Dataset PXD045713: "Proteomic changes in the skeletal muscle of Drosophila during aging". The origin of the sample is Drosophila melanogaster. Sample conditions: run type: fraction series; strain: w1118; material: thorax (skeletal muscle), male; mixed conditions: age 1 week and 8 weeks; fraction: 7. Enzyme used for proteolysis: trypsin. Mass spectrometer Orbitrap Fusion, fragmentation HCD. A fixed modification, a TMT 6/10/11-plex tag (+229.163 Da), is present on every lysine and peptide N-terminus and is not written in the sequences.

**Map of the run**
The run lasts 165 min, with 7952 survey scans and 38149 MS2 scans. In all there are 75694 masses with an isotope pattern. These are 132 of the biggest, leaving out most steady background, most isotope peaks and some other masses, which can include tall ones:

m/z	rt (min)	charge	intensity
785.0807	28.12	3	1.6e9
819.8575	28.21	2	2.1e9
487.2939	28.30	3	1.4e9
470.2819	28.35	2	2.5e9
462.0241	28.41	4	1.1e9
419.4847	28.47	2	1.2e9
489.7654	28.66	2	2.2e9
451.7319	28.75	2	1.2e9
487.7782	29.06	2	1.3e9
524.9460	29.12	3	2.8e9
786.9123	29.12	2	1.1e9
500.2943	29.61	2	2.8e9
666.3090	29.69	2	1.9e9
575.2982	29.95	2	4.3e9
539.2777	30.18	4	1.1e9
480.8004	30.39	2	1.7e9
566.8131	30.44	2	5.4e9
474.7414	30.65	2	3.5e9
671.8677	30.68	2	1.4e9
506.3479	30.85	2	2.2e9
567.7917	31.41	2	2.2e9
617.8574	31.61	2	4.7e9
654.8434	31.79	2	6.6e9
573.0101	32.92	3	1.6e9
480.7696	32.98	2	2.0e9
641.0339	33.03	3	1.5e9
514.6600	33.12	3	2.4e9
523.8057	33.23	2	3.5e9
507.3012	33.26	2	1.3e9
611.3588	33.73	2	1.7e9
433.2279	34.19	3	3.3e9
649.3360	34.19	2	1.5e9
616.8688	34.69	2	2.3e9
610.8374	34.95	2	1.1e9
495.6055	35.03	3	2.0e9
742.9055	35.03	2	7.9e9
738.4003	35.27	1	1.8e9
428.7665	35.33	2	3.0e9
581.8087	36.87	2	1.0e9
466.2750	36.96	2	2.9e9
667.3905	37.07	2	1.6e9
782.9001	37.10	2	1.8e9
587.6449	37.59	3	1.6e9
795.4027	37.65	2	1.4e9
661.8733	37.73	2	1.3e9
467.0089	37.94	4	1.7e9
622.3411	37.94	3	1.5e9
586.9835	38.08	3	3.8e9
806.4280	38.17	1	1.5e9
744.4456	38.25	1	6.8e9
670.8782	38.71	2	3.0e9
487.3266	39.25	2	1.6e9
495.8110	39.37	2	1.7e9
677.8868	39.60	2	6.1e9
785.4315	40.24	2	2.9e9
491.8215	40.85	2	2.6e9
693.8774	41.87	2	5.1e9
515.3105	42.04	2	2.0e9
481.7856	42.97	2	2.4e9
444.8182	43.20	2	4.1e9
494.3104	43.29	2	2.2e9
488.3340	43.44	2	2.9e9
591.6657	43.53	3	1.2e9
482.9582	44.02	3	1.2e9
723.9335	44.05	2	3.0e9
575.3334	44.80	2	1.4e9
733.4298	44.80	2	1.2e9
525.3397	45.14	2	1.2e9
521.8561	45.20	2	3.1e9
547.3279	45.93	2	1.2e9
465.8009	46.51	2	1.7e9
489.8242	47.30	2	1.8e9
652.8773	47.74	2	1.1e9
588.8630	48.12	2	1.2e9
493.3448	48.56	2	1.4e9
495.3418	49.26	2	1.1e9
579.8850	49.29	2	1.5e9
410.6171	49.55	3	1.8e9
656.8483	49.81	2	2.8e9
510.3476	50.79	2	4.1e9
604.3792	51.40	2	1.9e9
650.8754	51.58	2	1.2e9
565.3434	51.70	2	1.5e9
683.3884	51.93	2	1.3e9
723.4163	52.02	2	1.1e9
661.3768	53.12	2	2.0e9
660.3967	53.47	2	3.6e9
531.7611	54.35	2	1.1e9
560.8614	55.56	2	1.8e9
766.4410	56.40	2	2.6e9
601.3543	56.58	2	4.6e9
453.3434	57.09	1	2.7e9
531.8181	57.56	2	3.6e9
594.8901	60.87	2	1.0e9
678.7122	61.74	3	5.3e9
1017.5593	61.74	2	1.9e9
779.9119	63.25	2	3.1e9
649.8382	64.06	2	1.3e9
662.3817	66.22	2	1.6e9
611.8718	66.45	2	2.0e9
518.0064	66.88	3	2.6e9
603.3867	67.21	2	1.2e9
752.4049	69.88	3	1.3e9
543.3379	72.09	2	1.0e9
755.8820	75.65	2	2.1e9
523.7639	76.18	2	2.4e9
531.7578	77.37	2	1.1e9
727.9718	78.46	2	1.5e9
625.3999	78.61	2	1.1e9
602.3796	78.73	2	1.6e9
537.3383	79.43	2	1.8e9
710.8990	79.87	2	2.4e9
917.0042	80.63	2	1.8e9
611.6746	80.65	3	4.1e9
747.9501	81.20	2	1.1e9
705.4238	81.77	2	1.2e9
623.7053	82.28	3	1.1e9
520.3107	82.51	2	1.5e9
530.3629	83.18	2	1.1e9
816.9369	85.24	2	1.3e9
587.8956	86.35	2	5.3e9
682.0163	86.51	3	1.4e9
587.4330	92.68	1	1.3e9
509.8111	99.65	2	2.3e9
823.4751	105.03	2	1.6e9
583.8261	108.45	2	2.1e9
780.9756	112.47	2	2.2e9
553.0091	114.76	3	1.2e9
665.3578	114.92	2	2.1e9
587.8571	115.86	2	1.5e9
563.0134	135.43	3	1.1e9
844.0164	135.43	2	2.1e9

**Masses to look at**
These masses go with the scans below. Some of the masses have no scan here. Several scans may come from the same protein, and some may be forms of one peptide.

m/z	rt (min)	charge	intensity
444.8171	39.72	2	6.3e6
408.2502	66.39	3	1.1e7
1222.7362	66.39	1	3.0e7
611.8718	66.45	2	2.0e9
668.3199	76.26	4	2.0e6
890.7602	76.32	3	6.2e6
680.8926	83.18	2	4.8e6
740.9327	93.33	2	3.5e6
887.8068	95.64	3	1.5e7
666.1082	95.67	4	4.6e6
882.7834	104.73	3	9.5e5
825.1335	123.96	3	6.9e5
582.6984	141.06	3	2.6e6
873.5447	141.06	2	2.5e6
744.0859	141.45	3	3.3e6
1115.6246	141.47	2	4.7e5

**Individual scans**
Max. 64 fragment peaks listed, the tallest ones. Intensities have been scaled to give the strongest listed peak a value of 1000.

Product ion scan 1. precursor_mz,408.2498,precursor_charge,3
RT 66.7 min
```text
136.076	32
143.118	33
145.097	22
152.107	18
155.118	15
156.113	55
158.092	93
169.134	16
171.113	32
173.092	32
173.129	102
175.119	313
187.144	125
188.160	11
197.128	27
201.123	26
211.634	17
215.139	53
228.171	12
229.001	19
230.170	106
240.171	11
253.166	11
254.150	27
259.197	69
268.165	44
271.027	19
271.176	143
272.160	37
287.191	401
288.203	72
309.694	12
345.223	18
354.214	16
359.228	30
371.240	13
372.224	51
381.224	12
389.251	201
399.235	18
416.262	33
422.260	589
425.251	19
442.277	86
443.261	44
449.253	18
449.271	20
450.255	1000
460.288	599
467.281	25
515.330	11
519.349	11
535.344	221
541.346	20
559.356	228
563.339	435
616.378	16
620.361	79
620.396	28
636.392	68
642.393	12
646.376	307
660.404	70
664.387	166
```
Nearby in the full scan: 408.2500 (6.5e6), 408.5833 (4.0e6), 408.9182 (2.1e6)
Rank 1: GYLTVATLR (confidence 99%)
Protein: RH03361p (TpnC4, Q8SZM6)
What each peak is: 175.12 y(1), 288.20 y(2), 389.25 y(3), 460.29 y(4), 559.36 y(5), 660.40 y(6), 287.19 b(1), 450.26 b(2), 563.34 b(3), 664.39 b(4), 158.09 y(1)-NH3, 271.18 y(2)-NH3, 371.24 y(3)-H2O, 372.22 y(3)-NH3, 442.28 y(4)-H2O, 443.26 y(4)-NH3, 541.35 y(5)-H2O, 642.39 y(6)-H2O, 646.38 b(4)-H2O, 259.20 a(1), 422.26 a(2), 535.34 a(3), 636.39 a(4), 143.12 internal-VA-CO, 145.10 internal-AT-CO, 171.11 internal-VA, 173.09 internal-AT, 173.13 internal-TV-CO, 187.14 internal-LT-CO, 197.13 internal-LT-H2O, 201.12 internal-TV, 215.14 internal-LT, 254.15 internal-TVA-H2O, 272.16 internal-TVA, 136.08 Imm-Y, 230.17 tag ion

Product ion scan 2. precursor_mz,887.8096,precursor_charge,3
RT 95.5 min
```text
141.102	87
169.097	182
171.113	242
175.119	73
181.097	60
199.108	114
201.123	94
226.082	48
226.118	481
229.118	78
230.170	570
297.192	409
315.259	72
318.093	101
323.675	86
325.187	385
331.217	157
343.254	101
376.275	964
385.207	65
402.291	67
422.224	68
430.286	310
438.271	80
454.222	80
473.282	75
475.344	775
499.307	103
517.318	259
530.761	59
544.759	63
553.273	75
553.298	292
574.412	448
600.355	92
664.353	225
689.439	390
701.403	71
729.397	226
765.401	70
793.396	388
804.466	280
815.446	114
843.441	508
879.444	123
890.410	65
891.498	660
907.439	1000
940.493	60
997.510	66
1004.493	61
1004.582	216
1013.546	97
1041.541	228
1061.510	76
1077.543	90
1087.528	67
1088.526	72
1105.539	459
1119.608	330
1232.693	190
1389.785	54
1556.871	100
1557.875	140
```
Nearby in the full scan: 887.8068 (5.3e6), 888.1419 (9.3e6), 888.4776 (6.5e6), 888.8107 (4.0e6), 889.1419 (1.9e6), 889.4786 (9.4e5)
Rank 1: TVSM(ox)ENPTPAGVIDISDDVVK (confidence 99%)
Protein: D.melanogaster coding region cloned by GAL4 enhancer trap line (Chchd3, Q24269)
What each peak is: 376.28 y(1), 475.34 y(2), 574.41 y(3), 689.44 y(4), 804.47 y(5), 891.50 y(6), 1004.58 y(7), 1119.61 y(8), 1232.69 y(9), 1556.87 y(13), 331.22 b(1), 430.29 b(2), 517.32 b(3), 664.35 b(4), 793.40 b(5), 907.44 b(6), 1004.49 b(7), 1105.54 b(8), 499.31 b(3)-H2O, 600.36 b(4)-CH4SO, 729.40 b(5)-CH4SO, 843.44 b(6)-CH4SO, 890.41 b(6)-NH3, 940.49 b(7)-CH4SO, 1041.54 b(8)-CH4SO, 1087.53 b(8)-H2O, 402.29 a(2), 765.40 a(5), 879.44 a(6), 1077.54 a(8), 141.10 internal-PA-CO, 169.10 internal-PA, 171.11 internal-PT-CO, 181.10 internal-PT-H2O, 199.11 internal-PT, 201.12 internal-IS, 226.12 internal-PAG, 229.12 internal-ID, 318.09 internal-SDD, 325.19 internal-PAGV, 385.21 internal-GVID, 438.27 internal-PAGVI, 553.30 internal-PAGVID, 230.17 tag ion, 1088.53 b(8)-H2O 13C, 1557.88 y(13) 13C

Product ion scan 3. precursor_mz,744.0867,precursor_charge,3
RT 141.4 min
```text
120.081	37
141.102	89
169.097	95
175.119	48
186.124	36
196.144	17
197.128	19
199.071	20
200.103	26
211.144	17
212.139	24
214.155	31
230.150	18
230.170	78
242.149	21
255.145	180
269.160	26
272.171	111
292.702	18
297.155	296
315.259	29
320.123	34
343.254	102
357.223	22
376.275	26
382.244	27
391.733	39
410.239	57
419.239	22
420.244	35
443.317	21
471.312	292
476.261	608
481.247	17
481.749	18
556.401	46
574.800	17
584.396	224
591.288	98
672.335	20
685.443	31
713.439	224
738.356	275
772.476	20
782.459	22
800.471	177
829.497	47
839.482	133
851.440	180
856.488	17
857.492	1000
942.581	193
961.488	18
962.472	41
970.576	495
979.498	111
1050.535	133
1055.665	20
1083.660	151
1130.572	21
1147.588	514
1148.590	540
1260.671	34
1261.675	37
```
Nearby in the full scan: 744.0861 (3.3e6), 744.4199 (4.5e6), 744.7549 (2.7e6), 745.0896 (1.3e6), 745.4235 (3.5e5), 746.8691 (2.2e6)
Rank 1: LQLESGILPAQIFDGFPR (confidence 99%)
Protein: Uncharacterized protein, isoform D (Dmel\CG31974, M9PDQ9)
What each peak is: 175.12 y(1), 272.17 y(2), 419.24 y(3), 476.26 y(4), 591.29 y(5), 738.36 y(6), 851.44 y(7), 979.50 y(8), 1050.54 y(9), 1147.59 y(10), 1260.67 y(11), 343.25 b(1), 471.31 b(2), 584.40 b(3), 713.44 b(4), 800.47 b(5), 857.49 b(6), 970.58 b(7), 1083.66 b(8), 255.15 y(2)-NH3, 961.49 y(8)-H2O, 962.47 y(8)-NH3, 481.25 y(8)-H2O++, 782.46 b(5)-H2O, 839.48 b(6)-H2O, 315.26 a(1), 443.32 a(2), 556.40 a(3), 685.44 a(4), 772.48 a(5), 829.50 a(6), 942.58 a(7), 1055.67 a(8), 141.10 internal-PA-CO, 169.10 internal-PA, 200.10 internal-AQ, 211.14 internal-LP, 214.16 internal-QL-CO, 242.15 internal-QL, 297.16 internal-PAQ, 320.12 internal-FDG, 410.24 internal-LPAQ, 672.34 internal-PAQIFD, 120.08 Imm-F, 230.17 tag ion, 481.75 y(8)-H2O++ 13C, 1148.59 y(10) 13C, 1261.68 y(11) 13C

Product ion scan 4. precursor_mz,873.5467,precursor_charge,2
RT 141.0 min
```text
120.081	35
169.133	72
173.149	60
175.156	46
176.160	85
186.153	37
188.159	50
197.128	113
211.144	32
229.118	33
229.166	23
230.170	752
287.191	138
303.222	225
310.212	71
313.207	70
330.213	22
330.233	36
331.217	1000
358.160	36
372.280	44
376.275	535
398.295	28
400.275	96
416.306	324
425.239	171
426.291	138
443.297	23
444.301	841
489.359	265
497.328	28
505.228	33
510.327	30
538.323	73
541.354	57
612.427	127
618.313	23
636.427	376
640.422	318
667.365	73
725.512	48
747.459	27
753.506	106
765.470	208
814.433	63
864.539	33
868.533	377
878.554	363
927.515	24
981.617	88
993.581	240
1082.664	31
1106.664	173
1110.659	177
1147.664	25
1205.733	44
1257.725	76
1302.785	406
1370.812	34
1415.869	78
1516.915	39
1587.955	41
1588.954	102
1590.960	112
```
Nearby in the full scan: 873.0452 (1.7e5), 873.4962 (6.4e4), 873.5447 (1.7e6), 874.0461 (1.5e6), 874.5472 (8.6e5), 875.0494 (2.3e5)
Rank 1: TLPVIDLEFLK (confidence 99%)
Protein: tRNA (adenine(58)-N(1))-methyltransferase catalytic subunit TRMT61A (Trmt61, Q9VBH7)
What each peak is: 376.28 y(1), 489.36 y(2), 636.43 y(3), 765.47 y(4), 878.55 y(5), 993.58 y(6), 1106.66 y(7), 1205.73 y(8), 1302.79 y(9), 1415.87 y(10), 331.22 b(1), 444.30 b(2), 541.35 b(3), 640.42 b(4), 753.51 b(5), 868.53 b(6), 981.62 b(7), 1110.66 b(8), 1257.73 b(9), 1370.81 b(10), 747.46 y(4)-H2O, 426.29 b(2)-H2O, 303.22 a(1), 416.31 a(2), 612.43 a(4), 725.51 a(5), 1082.66 a(8), 864.54 parent-H2O++, 169.13 internal-PV-CO, 197.13 internal-PV, 211.14 internal-LP, 229.12 internal-ID, 310.21 internal-LPV, 358.16 internal-DLE, 425.24 internal-PVID, 505.23 internal-DLEF, 538.32 internal-PVIDL, 667.37 internal-PVIDLE, 120.08 Imm-F, 230.17 tag ion

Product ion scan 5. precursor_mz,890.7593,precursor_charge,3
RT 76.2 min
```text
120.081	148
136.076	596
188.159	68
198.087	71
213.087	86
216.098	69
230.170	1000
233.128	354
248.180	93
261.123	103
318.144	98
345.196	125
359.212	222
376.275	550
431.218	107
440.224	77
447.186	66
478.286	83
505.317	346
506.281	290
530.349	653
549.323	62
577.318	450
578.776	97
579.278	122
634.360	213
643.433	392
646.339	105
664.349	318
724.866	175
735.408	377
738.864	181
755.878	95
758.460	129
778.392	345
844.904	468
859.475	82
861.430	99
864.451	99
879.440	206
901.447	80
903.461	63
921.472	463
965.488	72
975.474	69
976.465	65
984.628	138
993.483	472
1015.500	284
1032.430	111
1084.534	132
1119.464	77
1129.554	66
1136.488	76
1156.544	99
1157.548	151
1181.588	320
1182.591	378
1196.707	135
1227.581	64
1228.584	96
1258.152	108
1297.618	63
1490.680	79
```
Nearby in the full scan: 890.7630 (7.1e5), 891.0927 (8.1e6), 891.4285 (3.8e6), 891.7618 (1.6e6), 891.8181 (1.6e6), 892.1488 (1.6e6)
Rank 1: EFASNTNYAFDPYGETEEK (confidence 99%)
Protein: Nahoda protein (nahoda, Q9GP66)
What each peak is: 376.28 y(1), 505.32 y(2), 634.36 y(3), 735.41 y(4), 864.45 y(5), 921.47 y(6), 1084.53 y(7), 1181.59 y(8), 359.21 b(1), 506.28 b(2), 577.32 b(3), 664.35 b(4), 778.39 b(5), 879.44 b(6), 993.48 b(7), 1156.54 b(8), 1227.58 b(9), 903.46 y(6)-H2O, 646.34 b(4)-H2O, 861.43 b(6)-H2O, 975.47 b(7)-H2O, 976.47 b(7)-NH3, 478.29 a(2), 549.32 a(3), 965.49 a(7), 198.09 internal-NT-H2O, 213.09 internal-DP, 216.10 internal-NT, 233.13 internal-PY-CO, 261.12 internal-PY, 318.14 internal-PYG, 447.19 internal-PYGE, 120.08 Imm-F, 136.08 Imm-Y, 230.17 tag ion, 1182.59 y(8) 13C, 1228.58 b(9) 13C

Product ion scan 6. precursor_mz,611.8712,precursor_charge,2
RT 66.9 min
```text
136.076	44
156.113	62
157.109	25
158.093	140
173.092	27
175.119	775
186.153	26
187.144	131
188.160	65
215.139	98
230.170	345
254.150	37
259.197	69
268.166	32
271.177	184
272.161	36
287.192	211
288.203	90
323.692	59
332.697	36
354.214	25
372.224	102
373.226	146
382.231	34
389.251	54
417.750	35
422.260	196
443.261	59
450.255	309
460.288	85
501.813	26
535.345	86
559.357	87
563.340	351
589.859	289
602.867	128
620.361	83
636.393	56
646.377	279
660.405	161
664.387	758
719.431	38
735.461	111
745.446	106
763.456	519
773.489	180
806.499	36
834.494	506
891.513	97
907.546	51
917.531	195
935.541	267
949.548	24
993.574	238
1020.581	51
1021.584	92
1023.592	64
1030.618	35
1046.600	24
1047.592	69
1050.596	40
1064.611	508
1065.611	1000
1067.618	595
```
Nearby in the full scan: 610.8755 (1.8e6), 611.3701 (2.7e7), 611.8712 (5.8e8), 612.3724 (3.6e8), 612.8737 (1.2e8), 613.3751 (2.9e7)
The same neutral mass as scan 1, in a different charge state and at about the same time. Shared peaks include that scan's b(3), b(4), y(1), y(2), y(3), y(4), y(5) and y(6).
Rank 1: GYLTVATLR (confidence 99%)
Protein: RH03361p (TpnC4, Q8SZM6)
What each peak is: 175.12 y(1), 288.20 y(2), 389.25 y(3), 460.29 y(4), 559.36 y(5), 660.41 y(6), 773.49 y(7), 287.19 b(1), 450.26 b(2), 563.34 b(3), 664.39 b(4), 763.46 b(5), 834.49 b(6), 935.54 b(7), 157.11 y(1)-H2O, 158.09 y(1)-NH3, 271.18 y(2)-NH3, 372.22 y(3)-NH3, 443.26 y(4)-NH3, 646.38 b(4)-H2O, 745.45 b(5)-H2O, 917.53 b(7)-H2O, 1030.62 b(8)-H2O, 259.20 a(1), 422.26 a(2), 535.35 a(3), 636.39 a(4), 735.46 a(5), 806.50 a(6), 907.55 a(7), 602.87 parent-H2O++, 173.09 internal-AT, 187.14 internal-LT-CO, 215.14 internal-LT, 254.15 internal-TVA-H2O, 272.16 internal-TVA, 136.08 Imm-Y, 230.17 tag ion

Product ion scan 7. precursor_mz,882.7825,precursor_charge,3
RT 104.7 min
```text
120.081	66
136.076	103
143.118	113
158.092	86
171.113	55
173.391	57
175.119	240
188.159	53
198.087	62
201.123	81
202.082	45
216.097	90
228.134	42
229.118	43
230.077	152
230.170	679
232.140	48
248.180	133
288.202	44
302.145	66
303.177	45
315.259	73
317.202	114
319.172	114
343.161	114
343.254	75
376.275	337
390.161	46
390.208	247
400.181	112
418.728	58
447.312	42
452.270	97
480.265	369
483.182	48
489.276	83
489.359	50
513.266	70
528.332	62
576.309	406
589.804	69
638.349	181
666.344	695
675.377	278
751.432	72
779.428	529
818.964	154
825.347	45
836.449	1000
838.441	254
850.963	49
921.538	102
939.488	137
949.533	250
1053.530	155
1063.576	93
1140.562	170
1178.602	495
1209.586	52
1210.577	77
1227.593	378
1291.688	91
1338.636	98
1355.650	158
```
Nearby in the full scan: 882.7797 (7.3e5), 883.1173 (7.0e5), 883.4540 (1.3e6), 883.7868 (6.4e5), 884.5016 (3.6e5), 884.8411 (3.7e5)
Rank 1: SYWLGINDLQSSNTYVSVASGR (confidence 99%)
Protein: HL05328p (lectin-24Db, Q9VQX3)
What each peak is: 175.12 y(1), 232.14 y(2), 319.17 y(3), 390.21 y(4), 489.28 y(5), 576.31 y(6), 675.38 y(7), 838.44 y(8), 939.49 y(9), 1053.53 y(10), 1140.56 y(11), 1227.59 y(12), 1355.65 y(13), 317.20 b(1), 480.27 b(2), 666.34 b(3), 779.43 b(4), 836.45 b(5), 949.53 b(6), 1063.58 b(7), 1178.60 b(8), 1291.69 b(9), 158.09 y(1)-NH3, 302.15 y(3)-NH3, 1209.59 y(12)-H2O, 1210.58 y(12)-NH3, 1338.64 y(13)-NH3, 452.27 a(2), 638.35 a(3), 751.43 a(4), 921.54 a(6), 143.12 internal-LG-CO, 171.11 internal-LG, 198.09 internal-QS-H2O, 201.12 internal-DL-CO, 202.08 internal-SN, 216.10 internal-QS, 228.13 internal-IN, 229.12 internal-DL, 230.08 internal-ND, 343.16 internal-IND, 390.16 internal-SSNT, 400.18 internal-GIND, 136.08 Imm-Y, 230.17 tag ion

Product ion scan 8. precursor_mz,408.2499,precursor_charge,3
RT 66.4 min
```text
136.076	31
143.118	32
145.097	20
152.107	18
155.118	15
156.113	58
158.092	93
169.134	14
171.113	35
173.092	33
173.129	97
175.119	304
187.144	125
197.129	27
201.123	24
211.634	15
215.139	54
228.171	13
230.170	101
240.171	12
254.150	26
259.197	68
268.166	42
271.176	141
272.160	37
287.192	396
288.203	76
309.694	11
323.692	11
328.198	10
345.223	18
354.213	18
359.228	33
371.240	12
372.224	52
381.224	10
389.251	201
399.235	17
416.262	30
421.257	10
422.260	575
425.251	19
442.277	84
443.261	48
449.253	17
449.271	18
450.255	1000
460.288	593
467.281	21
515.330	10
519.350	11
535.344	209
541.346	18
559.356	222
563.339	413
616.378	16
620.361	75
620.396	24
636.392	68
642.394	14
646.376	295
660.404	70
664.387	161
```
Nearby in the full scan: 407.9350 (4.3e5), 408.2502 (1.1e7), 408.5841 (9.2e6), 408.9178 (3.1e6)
The same neutral mass as scan 6, in a different charge state. Recurring here: that scan's b(3), b(4), y(1), y(2), y(3), y(4), y(5) and y(6).
Rank 1: GYLTVATLR (confidence 99%)
Protein: RH03361p (TpnC4, Q8SZM6)
What each peak is: 175.12 y(1), 288.20 y(2), 389.25 y(3), 460.29 y(4), 559.36 y(5), 660.40 y(6), 287.19 b(1), 450.26 b(2), 563.34 b(3), 664.39 b(4), 158.09 y(1)-NH3, 271.18 y(2)-NH3, 371.24 y(3)-H2O, 372.22 y(3)-NH3, 442.28 y(4)-H2O, 443.26 y(4)-NH3, 541.35 y(5)-H2O, 642.39 y(6)-H2O, 646.38 b(4)-H2O, 259.20 a(1), 422.26 a(2), 535.34 a(3), 636.39 a(4), 143.12 internal-VA-CO, 145.10 internal-AT-CO, 171.11 internal-VA, 173.09 internal-AT, 173.13 internal-TV-CO, 187.14 internal-LT-CO, 197.13 internal-LT-H2O, 201.12 internal-TV, 215.14 internal-LT, 254.15 internal-TVA-H2O, 272.16 internal-TVA, 136.08 Imm-Y, 230.17 tag ion

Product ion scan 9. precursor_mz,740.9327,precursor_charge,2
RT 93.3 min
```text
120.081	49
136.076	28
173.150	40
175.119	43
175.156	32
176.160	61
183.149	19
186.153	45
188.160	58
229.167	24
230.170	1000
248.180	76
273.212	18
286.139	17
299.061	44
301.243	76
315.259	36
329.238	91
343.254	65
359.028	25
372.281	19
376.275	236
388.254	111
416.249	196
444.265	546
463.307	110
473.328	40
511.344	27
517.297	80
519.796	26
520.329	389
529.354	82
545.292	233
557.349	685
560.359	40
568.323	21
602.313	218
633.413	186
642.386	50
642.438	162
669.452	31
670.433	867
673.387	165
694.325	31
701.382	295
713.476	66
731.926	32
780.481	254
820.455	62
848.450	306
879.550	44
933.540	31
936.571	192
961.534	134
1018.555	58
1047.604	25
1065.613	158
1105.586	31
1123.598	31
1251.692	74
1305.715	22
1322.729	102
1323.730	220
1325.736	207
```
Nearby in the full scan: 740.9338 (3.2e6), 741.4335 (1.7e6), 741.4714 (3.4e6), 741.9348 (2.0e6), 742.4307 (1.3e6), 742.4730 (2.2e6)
Rank 1: WEGVFIGSK (confidence 99%)
Protein: Protein crumbs (crb, P10040)
What each peak is: 376.28 y(1), 463.31 y(2), 520.33 y(3), 633.41 y(4), 780.48 y(5), 879.55 y(6), 936.57 y(7), 1065.61 y(8), 416.25 b(1), 545.29 b(2), 602.31 b(3), 701.38 b(4), 848.45 b(5), 961.53 b(6), 1018.56 b(7), 1105.59 b(8), 1047.60 y(8)-H2O, 388.25 a(1), 517.30 a(2), 673.39 a(4), 820.46 a(5), 933.54 a(6), 731.93 parent-H2O++, 286.14 internal-EGV, 120.08 Imm-F, 230.17 tag ion

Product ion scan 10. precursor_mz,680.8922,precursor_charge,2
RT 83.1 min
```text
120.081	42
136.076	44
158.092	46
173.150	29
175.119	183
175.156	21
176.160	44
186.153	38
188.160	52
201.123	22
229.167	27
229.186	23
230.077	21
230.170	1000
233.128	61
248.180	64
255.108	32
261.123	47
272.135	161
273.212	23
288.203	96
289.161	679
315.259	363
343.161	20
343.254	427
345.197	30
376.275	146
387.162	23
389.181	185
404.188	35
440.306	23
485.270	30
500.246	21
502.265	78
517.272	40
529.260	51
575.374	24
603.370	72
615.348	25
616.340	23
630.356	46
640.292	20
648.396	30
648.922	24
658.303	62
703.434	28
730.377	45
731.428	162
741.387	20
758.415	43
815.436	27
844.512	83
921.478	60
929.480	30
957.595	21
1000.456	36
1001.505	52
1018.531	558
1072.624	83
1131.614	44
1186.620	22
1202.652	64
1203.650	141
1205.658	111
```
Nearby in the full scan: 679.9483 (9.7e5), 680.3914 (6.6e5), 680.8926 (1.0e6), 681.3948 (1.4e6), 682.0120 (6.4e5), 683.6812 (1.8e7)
Rank 1: LPYQLLDNR (confidence 99%)
Protein: Protein crumbs (crb, P10040)
What each peak is: 175.12 y(1), 289.16 y(2), 404.19 y(3), 517.27 y(4), 630.36 y(5), 758.42 y(6), 921.48 y(7), 1018.53 y(8), 343.25 b(1), 440.31 b(2), 603.37 b(3), 731.43 b(4), 844.51 b(5), 957.60 b(6), 1072.62 b(7), 158.09 y(1)-NH3, 272.14 y(2)-NH3, 387.16 y(3)-NH3, 500.25 y(4)-NH3, 741.39 y(6)-NH3, 1001.51 y(8)-NH3, 315.26 a(1), 575.37 a(3), 703.43 a(4), 230.08 internal-DN, 233.13 internal-PY-CO, 261.12 internal-PY, 343.16 internal-LDN, 389.18 internal-PYQ, 502.27 internal-PYQL, 615.35 internal-PYQLL, 730.38 internal-PYQLLD, 136.08 Imm-Y, 230.17 tag ion

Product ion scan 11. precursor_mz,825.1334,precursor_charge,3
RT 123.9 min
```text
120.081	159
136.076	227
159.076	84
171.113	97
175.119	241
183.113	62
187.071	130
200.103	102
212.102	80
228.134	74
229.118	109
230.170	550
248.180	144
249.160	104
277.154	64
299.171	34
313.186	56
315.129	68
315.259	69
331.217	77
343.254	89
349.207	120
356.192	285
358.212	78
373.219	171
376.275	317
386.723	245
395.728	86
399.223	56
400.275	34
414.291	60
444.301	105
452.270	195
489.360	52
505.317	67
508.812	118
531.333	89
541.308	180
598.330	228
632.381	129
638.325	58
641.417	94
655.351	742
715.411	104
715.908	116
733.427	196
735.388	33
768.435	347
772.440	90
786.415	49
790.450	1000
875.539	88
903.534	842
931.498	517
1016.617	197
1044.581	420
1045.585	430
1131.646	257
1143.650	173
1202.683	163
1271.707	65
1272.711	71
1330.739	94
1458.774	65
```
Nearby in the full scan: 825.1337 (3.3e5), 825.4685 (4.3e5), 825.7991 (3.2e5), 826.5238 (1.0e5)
Rank 1: TLSTTGLLDAQVLYLGGPAPTR (confidence 99%)
Protein: Protein crumbs (crb, P10040)
What each peak is: 175.12 y(1), 373.22 y(3), 541.31 y(5), 598.33 y(6), 655.35 y(7), 768.44 y(8), 931.50 y(9), 1044.58 y(10), 1143.65 y(11), 1271.71 y(12), 331.22 b(1), 444.30 b(2), 531.33 b(3), 632.38 b(4), 733.43 b(5), 790.45 b(6), 903.53 b(7), 1016.62 b(8), 1131.65 b(9), 1202.68 b(10), 1330.74 b(11), 356.19 y(3)-NH3, 638.33 y(7)-NH3, 715.41 b(5)-H2O, 772.44 b(6)-H2O, 875.54 a(7), 159.08 internal-TG, 171.11 internal-GL, 187.07 internal-DA, 200.10 internal-AQ, 212.10 internal-GGP, 228.13 internal-QV, 229.12 internal-LD, 249.16 internal-LY-CO, 277.15 internal-LY, 299.17 internal-AQV, 315.13 internal-DAQ, 399.22 internal-GLLD, 136.08 Imm-Y, 230.17 tag ion, 1045.59 y(10) 13C, 1272.71 y(12) 13C

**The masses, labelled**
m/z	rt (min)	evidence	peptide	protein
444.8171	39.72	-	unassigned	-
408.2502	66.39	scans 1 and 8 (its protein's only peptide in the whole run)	GYLTVATLR	TpnC4 (rests on one peptide)
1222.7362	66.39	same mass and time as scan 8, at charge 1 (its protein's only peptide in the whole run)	GYLTVATLR	TpnC4 (rests on one peptide)
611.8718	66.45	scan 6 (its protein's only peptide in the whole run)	GYLTVATLR	TpnC4 (rests on one peptide)
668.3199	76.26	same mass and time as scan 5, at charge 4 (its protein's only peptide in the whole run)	EFASNTNYAFDPYGETEEK	nahoda (rests on one peptide)
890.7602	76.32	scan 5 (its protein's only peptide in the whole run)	EFASNTNYAFDPYGETEEK	nahoda (rests on one peptide)
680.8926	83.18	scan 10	LPYQLLDNR	crb
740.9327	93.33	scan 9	WEGVFIGSK	crb
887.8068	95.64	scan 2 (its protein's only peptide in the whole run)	TVSM(ox)ENPTPAGVIDISDDVVK	Chchd3 (rests on one peptide)
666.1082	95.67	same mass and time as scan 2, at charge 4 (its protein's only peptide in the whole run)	TVSM(ox)ENPTPAGVIDISDDVVK	Chchd3 (rests on one peptide)
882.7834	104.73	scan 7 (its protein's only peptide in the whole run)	SYWLGINDLQSSNTYVSVASGR	lectin-24Db (rests on one peptide)
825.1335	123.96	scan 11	TLSTTGLLDAQVLYLGGPAPTR	crb
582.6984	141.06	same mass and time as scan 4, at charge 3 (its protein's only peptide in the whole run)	TLPVIDLEFLK	Trmt61 (rests on one peptide)
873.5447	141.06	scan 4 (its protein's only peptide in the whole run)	TLPVIDLEFLK	Trmt61 (rests on one peptide)
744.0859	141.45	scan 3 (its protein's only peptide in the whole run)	LQLESGILPAQIFDGFPR	Uncharacterized protein, isoform D (M9PDQ9) (rests on one peptide)
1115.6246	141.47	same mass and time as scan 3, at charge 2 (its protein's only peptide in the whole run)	LQLESGILPAQIFDGFPR	Uncharacterized protein, isoform D (M9PDQ9) (rests on one peptide)

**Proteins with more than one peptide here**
- Scans 9, 10 and 11: 3 peptides of Protein crumbs (crb, P10040). These scans cover residues 162-170, 1090-1098 and 1369-1390 of its 2146 residues.